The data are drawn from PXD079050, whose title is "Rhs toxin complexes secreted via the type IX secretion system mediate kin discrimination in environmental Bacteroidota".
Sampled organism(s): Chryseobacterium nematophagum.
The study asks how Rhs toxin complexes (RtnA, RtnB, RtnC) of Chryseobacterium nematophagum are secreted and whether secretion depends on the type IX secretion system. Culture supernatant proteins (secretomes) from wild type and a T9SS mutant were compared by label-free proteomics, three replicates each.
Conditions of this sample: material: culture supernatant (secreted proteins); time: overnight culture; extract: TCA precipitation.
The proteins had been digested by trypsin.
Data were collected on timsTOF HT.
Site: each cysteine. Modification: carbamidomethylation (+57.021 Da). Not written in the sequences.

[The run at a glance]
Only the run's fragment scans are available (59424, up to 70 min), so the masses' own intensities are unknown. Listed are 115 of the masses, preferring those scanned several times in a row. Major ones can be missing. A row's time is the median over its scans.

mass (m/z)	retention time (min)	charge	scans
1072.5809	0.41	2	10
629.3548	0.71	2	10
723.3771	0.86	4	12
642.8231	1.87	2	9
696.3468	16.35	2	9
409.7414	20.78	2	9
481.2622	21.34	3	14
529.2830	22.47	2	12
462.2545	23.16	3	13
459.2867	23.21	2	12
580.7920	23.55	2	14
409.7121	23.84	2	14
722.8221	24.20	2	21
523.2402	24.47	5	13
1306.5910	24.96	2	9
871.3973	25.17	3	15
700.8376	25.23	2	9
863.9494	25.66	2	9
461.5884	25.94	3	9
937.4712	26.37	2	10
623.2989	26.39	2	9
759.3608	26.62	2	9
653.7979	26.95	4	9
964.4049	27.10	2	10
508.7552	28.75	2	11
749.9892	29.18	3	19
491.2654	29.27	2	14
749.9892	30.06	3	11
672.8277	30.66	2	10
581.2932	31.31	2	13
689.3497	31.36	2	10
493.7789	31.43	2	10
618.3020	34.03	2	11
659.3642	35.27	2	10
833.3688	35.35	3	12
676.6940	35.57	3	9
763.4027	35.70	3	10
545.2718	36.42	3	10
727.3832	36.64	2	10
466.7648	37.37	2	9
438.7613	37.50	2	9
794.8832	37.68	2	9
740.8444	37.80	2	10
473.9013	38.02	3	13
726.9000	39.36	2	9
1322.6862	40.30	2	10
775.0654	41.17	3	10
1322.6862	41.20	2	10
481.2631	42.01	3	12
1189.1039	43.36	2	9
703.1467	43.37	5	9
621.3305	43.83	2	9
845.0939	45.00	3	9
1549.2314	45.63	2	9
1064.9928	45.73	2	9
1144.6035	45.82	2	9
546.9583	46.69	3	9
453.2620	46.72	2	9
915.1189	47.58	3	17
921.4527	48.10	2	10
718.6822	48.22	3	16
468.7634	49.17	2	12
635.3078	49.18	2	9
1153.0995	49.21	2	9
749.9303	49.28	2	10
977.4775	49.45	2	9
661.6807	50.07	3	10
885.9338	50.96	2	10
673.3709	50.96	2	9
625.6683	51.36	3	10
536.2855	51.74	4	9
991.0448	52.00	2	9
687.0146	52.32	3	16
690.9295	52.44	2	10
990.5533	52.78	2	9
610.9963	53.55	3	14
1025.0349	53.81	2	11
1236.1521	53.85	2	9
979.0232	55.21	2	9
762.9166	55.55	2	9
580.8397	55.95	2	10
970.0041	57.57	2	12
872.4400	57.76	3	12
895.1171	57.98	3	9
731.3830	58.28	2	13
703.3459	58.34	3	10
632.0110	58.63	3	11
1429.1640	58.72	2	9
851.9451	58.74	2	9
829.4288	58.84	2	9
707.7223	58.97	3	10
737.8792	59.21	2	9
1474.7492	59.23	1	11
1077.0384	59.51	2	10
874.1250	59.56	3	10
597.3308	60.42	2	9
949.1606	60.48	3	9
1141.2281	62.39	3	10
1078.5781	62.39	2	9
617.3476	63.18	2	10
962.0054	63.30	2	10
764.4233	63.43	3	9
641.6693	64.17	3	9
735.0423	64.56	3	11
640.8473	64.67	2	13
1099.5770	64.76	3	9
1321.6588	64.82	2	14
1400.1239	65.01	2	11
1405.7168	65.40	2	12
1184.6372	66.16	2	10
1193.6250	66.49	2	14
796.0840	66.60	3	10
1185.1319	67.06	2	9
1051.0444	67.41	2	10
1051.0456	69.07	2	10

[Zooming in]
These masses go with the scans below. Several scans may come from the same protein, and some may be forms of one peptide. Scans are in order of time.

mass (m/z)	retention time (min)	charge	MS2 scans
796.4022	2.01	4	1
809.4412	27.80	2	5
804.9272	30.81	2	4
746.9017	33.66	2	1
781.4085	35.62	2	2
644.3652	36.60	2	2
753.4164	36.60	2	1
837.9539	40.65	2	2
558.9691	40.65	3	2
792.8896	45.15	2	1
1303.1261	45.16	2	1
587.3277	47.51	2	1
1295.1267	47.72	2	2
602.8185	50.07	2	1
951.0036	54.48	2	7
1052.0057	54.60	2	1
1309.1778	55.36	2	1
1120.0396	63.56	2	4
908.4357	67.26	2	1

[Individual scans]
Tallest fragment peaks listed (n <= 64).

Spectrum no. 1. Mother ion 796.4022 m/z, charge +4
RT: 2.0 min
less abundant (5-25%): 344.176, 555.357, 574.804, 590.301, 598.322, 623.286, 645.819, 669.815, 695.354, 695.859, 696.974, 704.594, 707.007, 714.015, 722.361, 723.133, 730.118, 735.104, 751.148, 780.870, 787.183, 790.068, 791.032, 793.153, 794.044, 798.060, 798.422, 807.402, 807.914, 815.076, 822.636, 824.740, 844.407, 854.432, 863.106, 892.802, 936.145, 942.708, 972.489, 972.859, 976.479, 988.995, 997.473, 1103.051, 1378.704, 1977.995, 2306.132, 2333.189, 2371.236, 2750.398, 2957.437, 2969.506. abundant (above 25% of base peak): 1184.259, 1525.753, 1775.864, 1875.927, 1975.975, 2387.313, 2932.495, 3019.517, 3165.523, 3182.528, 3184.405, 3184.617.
Fragment matches: 555.36 is y_5; 1378.70 is y_11; 1525.75 is y_12; 1775.86 is y_14; 1975.98 is y_16; 2932.50 is y_24; 3019.52 is y_25; 623.29 is b_5; 722.36 is b_6; 645.82 is b_11-18^2+; 695.35 is b_12-18^2+; 695.86 is b_12-17^2+
Ranked matches:
* YSQMLVEKDITVYSFCEHHFLPIIGR (probable)

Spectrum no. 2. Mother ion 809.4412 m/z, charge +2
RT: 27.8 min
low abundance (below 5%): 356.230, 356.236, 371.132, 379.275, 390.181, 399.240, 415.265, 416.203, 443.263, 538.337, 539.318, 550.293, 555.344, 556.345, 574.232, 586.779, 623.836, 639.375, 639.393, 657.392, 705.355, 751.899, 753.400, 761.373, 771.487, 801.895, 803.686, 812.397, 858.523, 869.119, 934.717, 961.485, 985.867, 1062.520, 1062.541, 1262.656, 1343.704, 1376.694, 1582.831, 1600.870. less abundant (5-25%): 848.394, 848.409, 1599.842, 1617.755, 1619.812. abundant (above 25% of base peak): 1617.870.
Fragment matches: 761.37 is y_6; 848.39 is y_7; 961.49 is y_8; 1062.54 is y_9; 1262.66 is y_11; 1376.69 is y_12; 356.23 is b_3; 443.26 is b_4; 556.35 is b_5; 657.39 is b_6; 1343.70 is b_12; 538.34 is b_5-18; 539.32 is b_5-17; 639.38 is b_6-18; 415.27 is a_4; 1617.87 is prec
Ranked matches:
* LKNSLTLSEEEVQK (confident)

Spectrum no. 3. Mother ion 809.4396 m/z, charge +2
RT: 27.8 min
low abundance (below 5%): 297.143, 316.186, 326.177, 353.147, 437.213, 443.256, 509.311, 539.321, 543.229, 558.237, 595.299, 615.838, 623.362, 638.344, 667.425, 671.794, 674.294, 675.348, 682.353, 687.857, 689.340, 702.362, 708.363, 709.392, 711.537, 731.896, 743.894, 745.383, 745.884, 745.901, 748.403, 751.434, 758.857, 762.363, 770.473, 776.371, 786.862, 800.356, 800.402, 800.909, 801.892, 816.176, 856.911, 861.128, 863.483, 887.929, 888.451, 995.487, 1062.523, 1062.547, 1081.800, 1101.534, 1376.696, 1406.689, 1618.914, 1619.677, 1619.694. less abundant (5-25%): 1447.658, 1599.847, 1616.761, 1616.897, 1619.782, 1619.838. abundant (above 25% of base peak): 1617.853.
The same precursor as scan 2 and at about the same time. Recurring here: that scan's b_4, y_9 and y_12.
Fragment matches: 1062.52 is y_9; 1376.70 is y_12; 443.26 is b_4; 770.47 is b_7; 743.89 is y_13-18^2+; 539.32 is b_5-17
Ranked matches:
* LKNSLTLSEEEVQK (probable)

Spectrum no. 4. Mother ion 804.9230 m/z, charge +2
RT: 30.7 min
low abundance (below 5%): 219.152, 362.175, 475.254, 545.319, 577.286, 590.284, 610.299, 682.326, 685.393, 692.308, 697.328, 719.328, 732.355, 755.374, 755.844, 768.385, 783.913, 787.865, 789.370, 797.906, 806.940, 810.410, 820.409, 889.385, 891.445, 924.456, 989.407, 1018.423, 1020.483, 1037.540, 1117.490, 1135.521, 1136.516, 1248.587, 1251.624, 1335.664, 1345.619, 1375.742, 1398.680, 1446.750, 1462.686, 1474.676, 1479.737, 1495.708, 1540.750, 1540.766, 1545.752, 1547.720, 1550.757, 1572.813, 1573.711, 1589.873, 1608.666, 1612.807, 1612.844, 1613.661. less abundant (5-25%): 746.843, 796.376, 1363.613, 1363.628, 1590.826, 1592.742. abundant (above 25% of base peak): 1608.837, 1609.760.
Fragment matches: 610.30 is y_5; 697.33 is y_6; 810.41 is y_7; 924.46 is y_8; 1037.54 is y_9; 1251.62 is y_11; 685.39 is b_6; 732.36 is y_13-17^2+; 1608.84 is prec
Ranked matches:
* KTQDVINISTNYGR (possible)
* KTQDVINLSTNYGR (possible)

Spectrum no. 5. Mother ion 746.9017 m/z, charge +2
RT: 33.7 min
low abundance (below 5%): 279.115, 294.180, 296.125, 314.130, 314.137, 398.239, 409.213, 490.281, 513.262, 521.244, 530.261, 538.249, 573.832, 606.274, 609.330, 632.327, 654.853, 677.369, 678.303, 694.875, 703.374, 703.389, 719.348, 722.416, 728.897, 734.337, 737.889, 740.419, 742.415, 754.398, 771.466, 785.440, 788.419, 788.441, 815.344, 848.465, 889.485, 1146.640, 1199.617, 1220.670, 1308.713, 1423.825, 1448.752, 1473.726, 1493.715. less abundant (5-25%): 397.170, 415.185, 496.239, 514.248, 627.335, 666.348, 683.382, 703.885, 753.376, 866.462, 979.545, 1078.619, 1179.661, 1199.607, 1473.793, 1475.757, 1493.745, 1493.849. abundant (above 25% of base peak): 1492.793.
Fragment matches: 294.18 is y_2; 409.21 is y_3; 538.25 is y_4; 666.35 is y_5; 753.38 is y_6; 866.46 is y_7; 979.55 is y_8; 490.28 is y_8^2+; 1078.62 is y_9; 1179.66 is y_10; 1308.71 is y_11; 654.85 is y_11^2+; 703.39 is y_12^2+; 314.14 is b_3; 415.19 is b_4; 514.25 is b_5; 627.34 is b_6; 740.42 is b_7; 1199.62 is b_11; 848.47 is y_7-18; 694.88 is y_12-17^2+; 296.13 is b_3-18; 397.17 is b_4-18; 496.24 is b_5-18; 609.33 is b_6-18; 722.42 is b_7-18; 737.89 is prec-18^2+; 1492.79 is prec
Ranked matches:
* SPETVILSKEDFK (confident)

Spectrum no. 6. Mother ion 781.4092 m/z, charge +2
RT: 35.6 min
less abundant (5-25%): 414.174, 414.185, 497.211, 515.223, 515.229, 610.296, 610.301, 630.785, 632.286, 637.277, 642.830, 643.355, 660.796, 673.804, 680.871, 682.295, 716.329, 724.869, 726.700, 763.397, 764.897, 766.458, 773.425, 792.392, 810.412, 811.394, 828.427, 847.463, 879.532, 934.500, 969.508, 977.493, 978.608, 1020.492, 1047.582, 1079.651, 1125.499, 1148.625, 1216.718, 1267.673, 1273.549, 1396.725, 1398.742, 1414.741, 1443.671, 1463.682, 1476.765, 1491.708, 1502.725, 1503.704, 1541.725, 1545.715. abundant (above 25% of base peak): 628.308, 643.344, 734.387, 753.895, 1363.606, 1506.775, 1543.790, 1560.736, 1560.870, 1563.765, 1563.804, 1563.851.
Fragment matches: 734.39 is y_7; 847.46 is y_8; 934.50 is y_9; 1047.58 is y_10; 1148.63 is y_11; 643.34 is y_12^2+; 1414.74 is y_13; 414.17 is b_3; 515.22 is b_4; 628.31 is b_5; 828.43 is b_7; 1267.67 is y_12-18; 1396.73 is y_13-18; 497.21 is b_4-18; 610.30 is b_5-18; 810.41 is b_7-18
Ranked matches:
* FEHTISLPAGSQFK (confident)

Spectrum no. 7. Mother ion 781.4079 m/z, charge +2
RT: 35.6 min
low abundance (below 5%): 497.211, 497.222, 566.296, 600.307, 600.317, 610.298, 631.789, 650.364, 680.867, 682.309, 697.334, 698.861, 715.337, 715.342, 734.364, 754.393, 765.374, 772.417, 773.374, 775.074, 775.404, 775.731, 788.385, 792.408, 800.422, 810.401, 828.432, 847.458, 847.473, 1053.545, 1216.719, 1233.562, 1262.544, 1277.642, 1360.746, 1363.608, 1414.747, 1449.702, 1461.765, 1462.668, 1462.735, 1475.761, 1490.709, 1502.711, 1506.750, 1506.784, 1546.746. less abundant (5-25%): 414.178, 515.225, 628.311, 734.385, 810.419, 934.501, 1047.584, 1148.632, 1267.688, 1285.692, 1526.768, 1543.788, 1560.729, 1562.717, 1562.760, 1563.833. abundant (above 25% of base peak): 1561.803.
The same precursor as scan 6 and at about the same time. The peaks in common include scan 6's b_5, b_7, y_7, y_8, y_9, y_10, y_11 and y_13.
Fragment matches: 566.30 is y_5; 734.39 is y_7; 847.47 is y_8; 934.50 is y_9; 1047.58 is y_10; 1148.63 is y_11; 1285.69 is y_12; 1414.75 is y_13; 414.18 is b_3; 515.23 is b_4; 628.31 is b_5; 715.34 is b_6; 828.43 is b_7; 1053.55 is b_10; 1267.69 is y_12-18; 698.86 is y_13-18^2+; 497.21 is b_4-18; 610.30 is b_5-18; 697.33 is b_6-18; 810.42 is b_7-18; 600.32 is a_5; 1561.80 is prec
Ranked matches:
* FEHTISLPAGSQFK (confident)

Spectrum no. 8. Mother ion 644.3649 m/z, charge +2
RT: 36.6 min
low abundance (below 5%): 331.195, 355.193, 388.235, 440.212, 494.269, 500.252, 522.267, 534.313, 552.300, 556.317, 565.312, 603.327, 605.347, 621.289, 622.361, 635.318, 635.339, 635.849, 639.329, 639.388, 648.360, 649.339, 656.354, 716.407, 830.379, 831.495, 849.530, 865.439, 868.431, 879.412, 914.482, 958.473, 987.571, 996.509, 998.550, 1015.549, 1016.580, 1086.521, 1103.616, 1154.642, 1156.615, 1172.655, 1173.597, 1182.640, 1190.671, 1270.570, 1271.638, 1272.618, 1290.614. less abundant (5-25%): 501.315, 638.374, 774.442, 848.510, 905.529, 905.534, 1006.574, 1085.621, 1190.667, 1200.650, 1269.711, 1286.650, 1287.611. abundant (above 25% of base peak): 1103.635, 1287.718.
Fragment matches: 388.24 is y_4; 501.32 is y_5; 638.37 is y_6; 848.51 is y_8; 905.53 is y_9; 1006.57 is y_10; 1103.64 is y_11; 1190.67 is y_12; 440.21 is b_5; 831.50 is y_8-17; 1085.62 is y_11-18; 1172.66 is y_12-18; 635.85 is prec-17^2+; 1287.72 is prec; 603.33 is internal PTGPLH
Ranked matches:
* PSPTGPLHLGGVR (confident)

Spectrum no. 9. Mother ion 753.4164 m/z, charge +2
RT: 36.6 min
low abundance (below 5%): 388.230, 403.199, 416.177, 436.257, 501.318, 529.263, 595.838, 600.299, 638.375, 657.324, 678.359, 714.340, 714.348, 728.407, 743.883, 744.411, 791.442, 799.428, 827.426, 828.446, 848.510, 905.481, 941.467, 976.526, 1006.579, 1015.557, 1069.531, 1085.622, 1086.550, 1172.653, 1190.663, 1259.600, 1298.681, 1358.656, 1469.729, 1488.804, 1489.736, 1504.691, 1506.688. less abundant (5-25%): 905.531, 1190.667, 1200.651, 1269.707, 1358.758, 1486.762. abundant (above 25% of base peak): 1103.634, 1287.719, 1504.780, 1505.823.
Against scan 8, the neutral mass is about 218.10 Da heavier. Shared peaks include that scan's y_4, y_5, y_6, y_8, y_9, y_10, y_11 and y_12.
Fragment matches: 388.23 is y_4; 501.32 is y_5; 638.38 is y_6; 848.51 is y_8; 905.53 is y_9; 1006.58 is y_10; 1103.63 is y_11; 1190.66 is y_12; 595.84 is y_12^2+; 1287.72 is y_13; 1358.76 is y_14; 403.20 is b_4; 1085.62 is y_11-18; 1172.65 is y_12-18; 1269.71 is y_13-18; 744.41 is prec-18^2+; 1505.82 is prec
Ranked matches:
* FAPSPTGPLHLGGVR (confident)

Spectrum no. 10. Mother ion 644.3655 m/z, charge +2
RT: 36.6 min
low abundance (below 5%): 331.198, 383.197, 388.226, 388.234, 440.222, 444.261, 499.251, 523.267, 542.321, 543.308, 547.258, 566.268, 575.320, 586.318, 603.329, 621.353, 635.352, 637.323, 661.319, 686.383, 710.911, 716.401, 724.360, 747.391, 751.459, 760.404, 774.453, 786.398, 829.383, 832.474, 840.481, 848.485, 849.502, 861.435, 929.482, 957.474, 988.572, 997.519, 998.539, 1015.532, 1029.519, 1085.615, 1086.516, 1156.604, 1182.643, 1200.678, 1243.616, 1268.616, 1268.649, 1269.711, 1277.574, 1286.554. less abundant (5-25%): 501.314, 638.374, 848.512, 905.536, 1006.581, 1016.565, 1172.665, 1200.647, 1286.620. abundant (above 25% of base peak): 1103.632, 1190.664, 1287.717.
The same precursor as scan 8 and at about the same time. Recurring here: scan 8's y_4, y_5, y_6, y_8, y_9, y_10, y_11 and y_12.
Fragment matches: 388.23 is y_4; 501.31 is y_5; 638.37 is y_6; 751.46 is y_7; 848.51 is y_8; 905.54 is y_9; 1006.58 is y_10; 1103.63 is y_11; 1190.66 is y_12; 383.20 is b_4; 621.35 is y_6-17; 988.57 is y_10-18; 1085.62 is y_11-18; 543.31 is y_11-18^2+; 1172.67 is y_12-18; 635.35 is prec-18^2+; 1287.72 is prec; 603.33 is internal PTGPLH
Ranked matches:
* PSPTGPLHLGGVR (confident)

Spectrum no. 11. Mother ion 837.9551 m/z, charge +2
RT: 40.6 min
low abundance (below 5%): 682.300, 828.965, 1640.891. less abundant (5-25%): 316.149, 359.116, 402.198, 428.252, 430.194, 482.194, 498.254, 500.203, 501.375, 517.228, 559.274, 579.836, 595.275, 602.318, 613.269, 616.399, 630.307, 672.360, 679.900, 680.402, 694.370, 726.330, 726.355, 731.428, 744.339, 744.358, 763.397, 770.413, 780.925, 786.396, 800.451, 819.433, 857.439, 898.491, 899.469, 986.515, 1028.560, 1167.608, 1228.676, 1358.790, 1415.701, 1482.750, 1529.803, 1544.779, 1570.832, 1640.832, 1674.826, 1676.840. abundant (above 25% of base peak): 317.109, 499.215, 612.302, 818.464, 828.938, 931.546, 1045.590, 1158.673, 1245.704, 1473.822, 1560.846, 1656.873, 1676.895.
Fragment matches: 501.38 is y_4; 616.40 is y_5; 731.43 is y_6; 818.46 is y_7; 931.55 is y_8; 1045.59 is y_9; 1158.67 is y_10; 579.84 is y_10^2+; 1245.70 is y_11; 1358.79 is y_12; 679.90 is y_12^2+; 1473.82 is y_13; 1560.85 is y_14; 780.93 is y_14^2+; 317.11 is b_3; 430.19 is b_4; 517.23 is b_5; 630.31 is b_6; 744.36 is b_7; 857.44 is b_8; 1415.70 is b_13; 800.45 is y_7-18; 1028.56 is y_9-17; 1228.68 is y_11-17; 499.22 is b_5-18; 500.20 is b_5-17; 612.30 is b_6-18; 402.20 is a_4; 602.32 is a_6; 828.94 is prec-18^2+; 316.15 is internal SDL; 428.25 is internal LSLN; 680.40 is y_12^2+ isotope
Ranked matches:
* NSDLSLNISDDKLLK (confident)

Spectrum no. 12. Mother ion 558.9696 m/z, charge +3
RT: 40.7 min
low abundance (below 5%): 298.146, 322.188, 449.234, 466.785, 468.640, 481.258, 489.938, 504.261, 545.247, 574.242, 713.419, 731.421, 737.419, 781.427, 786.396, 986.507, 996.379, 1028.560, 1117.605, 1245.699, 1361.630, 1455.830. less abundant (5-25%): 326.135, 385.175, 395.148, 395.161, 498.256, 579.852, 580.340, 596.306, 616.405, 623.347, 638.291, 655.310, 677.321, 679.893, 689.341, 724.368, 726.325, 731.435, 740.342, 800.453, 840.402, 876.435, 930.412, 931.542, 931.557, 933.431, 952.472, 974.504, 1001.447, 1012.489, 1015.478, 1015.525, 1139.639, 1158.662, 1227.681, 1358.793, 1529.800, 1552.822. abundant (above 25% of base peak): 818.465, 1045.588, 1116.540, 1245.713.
Same neutral mass as scan 11, at another charge and at about the same time. The peaks in common include that scan's y_6, y_7, y_8, y_9, y_10, y_11, y_12 and y_12^2+.
Fragment matches: 616.41 is y_5; 731.44 is y_6; 818.47 is y_7; 931.54 is y_8; 1045.59 is y_9; 1158.66 is y_10; 1245.70 is y_11; 623.35 is y_11^2+; 1358.79 is y_12; 679.89 is y_12^2+; 737.42 is y_13^2+; 713.42 is y_6-18; 800.45 is y_7-18; 1028.56 is y_9-17; 1227.68 is y_11-18; 1455.83 is y_13-18; 840.40 is b_8-17
Ranked matches:
* NSDLSLNISDDKLLK (confident)

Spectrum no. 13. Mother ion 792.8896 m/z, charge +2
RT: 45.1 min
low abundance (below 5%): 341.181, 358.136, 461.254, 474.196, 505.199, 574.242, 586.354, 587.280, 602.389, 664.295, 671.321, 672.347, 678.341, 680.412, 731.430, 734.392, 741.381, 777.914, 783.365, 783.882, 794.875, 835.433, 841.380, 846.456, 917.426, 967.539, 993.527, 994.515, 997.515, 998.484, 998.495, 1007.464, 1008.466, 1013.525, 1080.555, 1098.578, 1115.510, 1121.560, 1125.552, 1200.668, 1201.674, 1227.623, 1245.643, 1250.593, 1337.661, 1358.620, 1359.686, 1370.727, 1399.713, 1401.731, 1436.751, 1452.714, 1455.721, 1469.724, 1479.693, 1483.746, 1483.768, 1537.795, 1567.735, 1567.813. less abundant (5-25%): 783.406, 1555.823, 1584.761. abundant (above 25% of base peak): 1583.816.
Fragment matches: 602.39 is y_6; 731.43 is y_7; 846.46 is y_8; 993.53 is y_9; 1080.56 is y_10; 1227.62 is y_11; 678.34 is y_12^2+; 358.14 is b_3; 505.20 is b_4; 1337.66 is y_12-18; 783.88 is prec-18^2+; 1584.76 is prec
Ranked matches:
* NDQFSFDESAALIK (probable)

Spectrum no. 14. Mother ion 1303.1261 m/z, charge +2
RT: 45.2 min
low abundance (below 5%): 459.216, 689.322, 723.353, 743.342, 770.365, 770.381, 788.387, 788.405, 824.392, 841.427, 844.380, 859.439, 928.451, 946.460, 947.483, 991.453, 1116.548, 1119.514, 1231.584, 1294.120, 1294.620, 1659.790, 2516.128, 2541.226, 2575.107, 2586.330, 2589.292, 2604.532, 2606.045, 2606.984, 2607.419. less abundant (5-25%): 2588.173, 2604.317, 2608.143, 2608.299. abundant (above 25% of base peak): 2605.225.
Fragment matches: 743.34 is y_7; 844.38 is y_8; 991.45 is y_9; 1119.51 is y_10; 1659.79 is y_15; 689.32 is b_6; 788.39 is b_7; 859.44 is b_8; 946.46 is b_9; 770.38 is b_7-18; 841.43 is b_8-18; 928.45 is b_9-18; 1294.12 is prec-18^2+; 1294.62 is prec-17^2+; 2605.23 is prec
Ranked matches:
* TWSSNLVASPSENIQFTGATGM[Oxidation]YK (probable)

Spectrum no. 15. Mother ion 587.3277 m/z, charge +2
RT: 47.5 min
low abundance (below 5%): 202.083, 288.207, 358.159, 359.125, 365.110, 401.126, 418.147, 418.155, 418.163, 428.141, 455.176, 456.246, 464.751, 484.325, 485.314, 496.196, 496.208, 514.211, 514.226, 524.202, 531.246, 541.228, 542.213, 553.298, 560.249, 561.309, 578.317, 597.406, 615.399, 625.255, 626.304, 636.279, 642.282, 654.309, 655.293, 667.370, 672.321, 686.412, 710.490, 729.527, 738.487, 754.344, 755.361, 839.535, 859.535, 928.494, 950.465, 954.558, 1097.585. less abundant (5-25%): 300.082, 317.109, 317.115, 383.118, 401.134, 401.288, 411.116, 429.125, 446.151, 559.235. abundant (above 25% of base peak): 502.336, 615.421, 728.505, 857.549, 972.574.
Fragment matches: 288.21 is y_2; 401.29 is y_3; 502.34 is y_4; 615.42 is y_5; 728.51 is y_6; 857.55 is y_7; 972.57 is y_8; 202.08 is b_2; 317.11 is b_3; 446.15 is b_4; 559.24 is b_5; 672.32 is b_6; 484.33 is y_4-18; 485.31 is y_4-17; 597.41 is y_5-18; 710.49 is y_6-18; 839.54 is y_7-18; 954.56 is y_8-18; 300.08 is b_3-17; 428.14 is b_4-18; 429.13 is b_4-17; 541.23 is b_5-18; 542.21 is b_5-17; 654.31 is b_6-18; 655.29 is b_6-17; 755.36 is b_7-18; 418.16 is a_4; 531.25 is a_5; 358.16 is internal DEL
Ranked matches:
* SNDELLTILR (confident)

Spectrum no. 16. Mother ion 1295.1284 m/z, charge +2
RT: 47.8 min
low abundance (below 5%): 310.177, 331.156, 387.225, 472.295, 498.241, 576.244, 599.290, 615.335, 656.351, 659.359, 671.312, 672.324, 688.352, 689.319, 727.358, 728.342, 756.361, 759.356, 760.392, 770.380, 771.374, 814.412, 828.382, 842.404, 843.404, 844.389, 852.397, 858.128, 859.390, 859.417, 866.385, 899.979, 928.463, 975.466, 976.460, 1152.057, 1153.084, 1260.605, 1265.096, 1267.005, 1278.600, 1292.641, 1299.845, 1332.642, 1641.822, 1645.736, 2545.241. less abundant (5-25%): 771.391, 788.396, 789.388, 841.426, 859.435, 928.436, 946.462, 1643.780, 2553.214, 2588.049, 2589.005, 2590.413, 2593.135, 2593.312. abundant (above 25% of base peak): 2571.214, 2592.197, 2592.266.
Against scan 14, the neutral mass is about 16.00 Da lighter. Recurring here: scan 14's b_7, b_8 and b_9. Shifted by that mass: scan 14's y_9 to 975.47, y_15 to 1643.78.
Fragment matches: 310.18 is y_2; 498.24 is y_4; 599.29 is y_5; 975.47 is y_9; 1643.78 is y_15; 576.24 is b_5; 788.40 is b_7; 859.44 is b_8; 946.46 is b_9; 671.31 is b_6-18; 770.38 is b_7-18; 771.37 is b_7-17; 841.43 is b_8-18; 842.40 is b_8-17; 928.46 is b_9-18
Ranked matches:
* TWSSNLVASPSENIQFTGATGMYK (probable)

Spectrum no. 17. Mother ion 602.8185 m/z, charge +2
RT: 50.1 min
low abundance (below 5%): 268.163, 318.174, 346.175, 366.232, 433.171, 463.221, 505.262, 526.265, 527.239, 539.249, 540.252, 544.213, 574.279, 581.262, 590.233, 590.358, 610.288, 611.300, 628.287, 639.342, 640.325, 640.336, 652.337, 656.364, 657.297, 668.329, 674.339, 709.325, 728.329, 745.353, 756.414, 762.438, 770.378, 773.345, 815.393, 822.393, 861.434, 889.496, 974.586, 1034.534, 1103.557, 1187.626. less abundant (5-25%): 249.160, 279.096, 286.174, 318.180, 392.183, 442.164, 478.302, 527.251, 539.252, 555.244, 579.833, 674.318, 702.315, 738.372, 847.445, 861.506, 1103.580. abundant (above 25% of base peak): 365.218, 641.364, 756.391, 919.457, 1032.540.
Fragment matches: 365.22 is y_3; 478.30 is y_4; 641.36 is y_5; 756.39 is y_6; 919.46 is y_7; 1032.54 is y_8; 1103.58 is y_9; 286.17 is b_3; 268.16 is b_3-18; 709.33 is b_6-18; 822.39 is b_7-18; 279.10 is internal YD; 392.18 is internal LYD; 442.16 is internal YDY; 463.22 is internal ALYD; 539.25 is internal DYLF; 555.24 is internal LYDY
Ranked matches:
* TALYDYLFAK (confident)

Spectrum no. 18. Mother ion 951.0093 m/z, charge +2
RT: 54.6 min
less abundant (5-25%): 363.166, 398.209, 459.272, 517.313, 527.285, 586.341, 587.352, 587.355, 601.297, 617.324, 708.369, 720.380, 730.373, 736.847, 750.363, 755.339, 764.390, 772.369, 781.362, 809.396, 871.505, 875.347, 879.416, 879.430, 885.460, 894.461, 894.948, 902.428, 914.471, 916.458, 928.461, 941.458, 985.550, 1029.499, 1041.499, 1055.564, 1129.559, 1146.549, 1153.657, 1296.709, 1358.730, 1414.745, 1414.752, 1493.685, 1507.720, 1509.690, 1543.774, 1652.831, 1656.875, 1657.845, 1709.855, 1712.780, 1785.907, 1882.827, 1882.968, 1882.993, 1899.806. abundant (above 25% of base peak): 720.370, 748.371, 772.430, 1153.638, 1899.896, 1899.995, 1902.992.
Fragment matches: 587.35 is y_5; 772.43 is y_7; 871.51 is y_8; 985.55 is y_9; 1153.64 is y_11; 1414.75 is y_14; 1543.77 is y_15; 1656.88 is y_16; 894.46 is y_17^2+; 601.30 is b_6; 748.37 is b_7; 916.46 is b_9; 1129.56 is b_11; 885.46 is y_17-18^2+; 730.37 is b_7-18; 1709.86 is b_17-17; 720.38 is a_7
Ranked matches:
* IMLEGGFPANVANAIEVR (confident)

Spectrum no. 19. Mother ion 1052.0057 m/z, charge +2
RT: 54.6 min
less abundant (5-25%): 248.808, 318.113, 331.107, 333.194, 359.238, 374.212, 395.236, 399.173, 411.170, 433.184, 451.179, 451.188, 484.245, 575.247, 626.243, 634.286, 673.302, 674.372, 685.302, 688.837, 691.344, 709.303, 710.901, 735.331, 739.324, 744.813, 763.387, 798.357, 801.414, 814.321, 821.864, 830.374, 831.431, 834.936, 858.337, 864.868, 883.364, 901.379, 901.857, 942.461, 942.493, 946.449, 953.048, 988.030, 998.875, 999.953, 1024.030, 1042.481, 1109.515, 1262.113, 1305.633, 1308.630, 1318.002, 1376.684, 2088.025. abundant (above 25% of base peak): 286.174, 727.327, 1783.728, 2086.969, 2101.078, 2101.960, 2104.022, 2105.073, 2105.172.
Fragment matches: 359.24 is y_3; 942.49 is y_8; 1305.63 is y_11; 1376.68 is y_12; 688.84 is y_12^2+; 451.18 is b_4; 727.33 is b_6; 798.36 is b_7
Ranked matches:
* TDYAYIAFDTPEELDAIR (probable)

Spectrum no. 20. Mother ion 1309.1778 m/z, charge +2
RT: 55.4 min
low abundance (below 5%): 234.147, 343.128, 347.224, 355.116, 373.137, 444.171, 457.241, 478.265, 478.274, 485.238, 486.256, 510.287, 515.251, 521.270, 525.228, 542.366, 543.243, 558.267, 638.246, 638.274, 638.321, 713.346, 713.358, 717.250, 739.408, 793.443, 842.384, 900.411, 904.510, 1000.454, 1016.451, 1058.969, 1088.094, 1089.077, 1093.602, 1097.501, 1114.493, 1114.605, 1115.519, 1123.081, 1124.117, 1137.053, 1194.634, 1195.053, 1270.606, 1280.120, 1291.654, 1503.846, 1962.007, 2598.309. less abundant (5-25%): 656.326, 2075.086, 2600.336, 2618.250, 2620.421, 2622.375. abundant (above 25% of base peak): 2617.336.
Fragment matches: 234.15 is y_2; 347.22 is y_3; 478.27 is y_4; 793.44 is y_7; 1093.60 is y_10; 1194.63 is y_11; 1503.85 is y_14; 1962.01 is y_19; 2075.09 is y_20; 373.14 is b_3; 444.17 is b_4; 543.24 is b_5; 656.33 is b_6; 713.35 is b_7; 842.38 is b_8; 1000.45 is b_10; 1114.49 is b_11; 1114.61 is y_22-17^2+; 525.23 is b_5-18; 638.32 is b_6-18; 2617.34 is prec
Ranked matches:
* EDQAVLGEGTNPVLTSNVTTLMLSK (confident)

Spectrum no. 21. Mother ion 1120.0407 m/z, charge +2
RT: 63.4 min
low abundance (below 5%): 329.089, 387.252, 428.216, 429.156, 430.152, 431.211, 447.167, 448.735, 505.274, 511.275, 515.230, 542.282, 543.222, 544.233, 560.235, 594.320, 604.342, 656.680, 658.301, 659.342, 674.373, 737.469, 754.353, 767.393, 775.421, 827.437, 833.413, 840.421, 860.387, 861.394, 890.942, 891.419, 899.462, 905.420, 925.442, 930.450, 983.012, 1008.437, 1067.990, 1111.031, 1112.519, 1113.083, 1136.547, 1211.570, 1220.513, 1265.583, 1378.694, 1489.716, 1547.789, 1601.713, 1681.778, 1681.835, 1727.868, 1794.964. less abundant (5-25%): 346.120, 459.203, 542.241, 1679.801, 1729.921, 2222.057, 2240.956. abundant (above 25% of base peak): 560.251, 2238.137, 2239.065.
Fragment matches: 674.37 is y_6; 775.42 is y_7; 1136.55 is y_10; 1265.58 is y_11; 1378.69 is y_12; 1679.80 is y_15; 840.42 is y_15^2+; 890.94 is y_16^2+; 983.01 is y_18^2+; 346.12 is b_3; 459.20 is b_4; 560.25 is b_5; 861.39 is b_8; 329.09 is b_3-17; 542.24 is b_5-18; 543.22 is b_5-17; 431.21 is a_4; 1111.03 is prec-18^2+; 2239.07 is prec
Ranked matches:
* CNAITPGFIETEMTAVLDEK (probable)

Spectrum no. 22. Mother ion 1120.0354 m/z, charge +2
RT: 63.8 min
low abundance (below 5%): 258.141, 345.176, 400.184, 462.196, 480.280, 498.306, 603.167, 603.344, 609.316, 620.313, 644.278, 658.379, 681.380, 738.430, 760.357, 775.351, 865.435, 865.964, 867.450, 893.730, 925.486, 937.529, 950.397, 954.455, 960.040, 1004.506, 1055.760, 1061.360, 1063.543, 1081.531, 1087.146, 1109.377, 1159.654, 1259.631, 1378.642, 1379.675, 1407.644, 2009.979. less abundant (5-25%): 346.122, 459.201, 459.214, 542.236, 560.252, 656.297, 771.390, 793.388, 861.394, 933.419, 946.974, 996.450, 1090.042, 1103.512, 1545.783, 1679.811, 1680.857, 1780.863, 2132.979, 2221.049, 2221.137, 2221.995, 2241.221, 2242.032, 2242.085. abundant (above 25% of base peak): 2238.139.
The same precursor as scan 21 and at about the same time. Recurring here: that scan's b_3, b_4, b_5, b_8 and y_15.
Fragment matches: 603.34 is y_5; 1679.81 is y_15; 1780.86 is y_16; 346.12 is b_3; 459.20 is b_4; 560.25 is b_5; 861.39 is b_8; 1103.51 is b_10; 258.14 is y_2-18; 542.24 is b_5-18
Ranked matches:
* CNAITPGFIETEMTAVLDEK (probable)

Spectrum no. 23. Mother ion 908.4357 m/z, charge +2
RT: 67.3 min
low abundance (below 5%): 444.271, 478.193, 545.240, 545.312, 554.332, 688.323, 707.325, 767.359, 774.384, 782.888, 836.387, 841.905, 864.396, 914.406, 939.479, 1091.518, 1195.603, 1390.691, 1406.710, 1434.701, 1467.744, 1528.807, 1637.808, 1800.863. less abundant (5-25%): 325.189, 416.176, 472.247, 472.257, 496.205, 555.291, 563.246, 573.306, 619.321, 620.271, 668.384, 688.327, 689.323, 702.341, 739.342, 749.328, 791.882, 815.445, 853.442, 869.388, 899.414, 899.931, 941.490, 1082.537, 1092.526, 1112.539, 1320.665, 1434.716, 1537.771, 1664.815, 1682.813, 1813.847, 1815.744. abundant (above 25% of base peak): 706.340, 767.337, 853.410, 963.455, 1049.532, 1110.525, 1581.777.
Fragment matches: 496.21 is y_4; 706.34 is y_6; 853.41 is y_7; 1049.53 is y_9; 416.18 is b_4; 563.25 is b_5; 620.27 is b_6; 767.34 is b_7; 864.40 is b_8; 963.46 is b_9; 1110.53 is b_10; 1320.67 is b_12; 1434.70 is b_13; 1581.78 is b_14; 1682.81 is b_15; 841.91 is b_15^2+; 478.19 is y_4-18; 688.33 is y_6-18; 689.32 is y_6-17; 836.39 is y_7-17; 545.24 is b_5-18; 749.33 is b_7-18; 1092.53 is b_10-18; 1664.82 is b_15-18; 739.34 is a_7; 1082.54 is a_10; 1406.71 is a_13; 899.93 is prec-17^2+; 325.19 is internal PLN; 472.26 is internal FPLN; 554.33 is internal PVFPL; 573.31 is internal PLNFT
Ranked matches:
* DGDKFGFPVFPLNFTD (confident)

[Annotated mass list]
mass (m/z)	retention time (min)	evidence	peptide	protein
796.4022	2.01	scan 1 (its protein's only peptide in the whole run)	YSQMLVEKDITVYSFCEHHFLPIIGR	folE (rests on one peptide)
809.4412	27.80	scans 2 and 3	LKNSLTLSEEEVQK	gltX
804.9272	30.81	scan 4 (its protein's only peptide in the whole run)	KTQDVINISTNYGR (I or L uncertain)	DUF3078 domain-containing protein (A0A3M7TFD7) (rests on one peptide)
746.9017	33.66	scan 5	SPETVILSKEDFK	Thioesterase (A0A3M7LFN7)
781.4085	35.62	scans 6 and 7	FEHTISLPAGSQFK	SusF/SusE family outer membrane protein (A0A3M7LAJ1)
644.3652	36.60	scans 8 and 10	PSPTGPLHLGGVR	gltX
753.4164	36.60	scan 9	FAPSPTGPLHLGGVR	gltX
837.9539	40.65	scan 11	NSDLSLNISDDKLLK	gltX
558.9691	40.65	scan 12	NSDLSLNISDDKLLK	gltX
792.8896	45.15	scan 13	NDQFSFDESAALIK	gltX
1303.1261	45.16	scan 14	TWSSNLVASPSENIQFTGATGM[Oxidation]YK	SusF/SusE family outer membrane protein (A0A3M7LAJ1)
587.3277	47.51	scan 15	SNDELLTILR	gltX
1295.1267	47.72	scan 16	TWSSNLVASPSENIQFTGATGMYK	SusF/SusE family outer membrane protein (A0A3M7LAJ1)
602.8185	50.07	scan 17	TALYDYLFAK	gltX
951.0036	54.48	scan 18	IMLEGGFPANVANAIEVR	SusF/SusE family outer membrane protein (A0A3M7LAJ1)
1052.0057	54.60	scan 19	TDYAYIAFDTPEELDAIR	gltX
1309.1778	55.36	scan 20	EDQAVLGEGTNPVLTSNVTTLMLSK	SusF/SusE family outer membrane protein (A0A3M7LAJ1)
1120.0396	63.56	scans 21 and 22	CNAITPGFIETEMTAVLDEK	fabG
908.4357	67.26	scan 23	DGDKFGFPVFPLNFTD	gltX

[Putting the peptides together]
- Scans 2, 3, 8, 9, 10, 11, 12, 13, 15, 17, 19 and 23: 9 peptides of Glutamate--tRNA ligase (gltX, A0A3M7L6E8). These scans cover residues 8-32, 101-118, 138-151, 280-293, 337-352 and 428-452 of its 578 residues.
- Scans 6, 7, 14, 16, 18 and 20: 4 peptides of SusF/SusE family outer membrane protein (D1632_09155, A0A3M7LAJ1). These scans cover residues 24-48, 109-126, 222-245 and 297-310 of its 368 residues.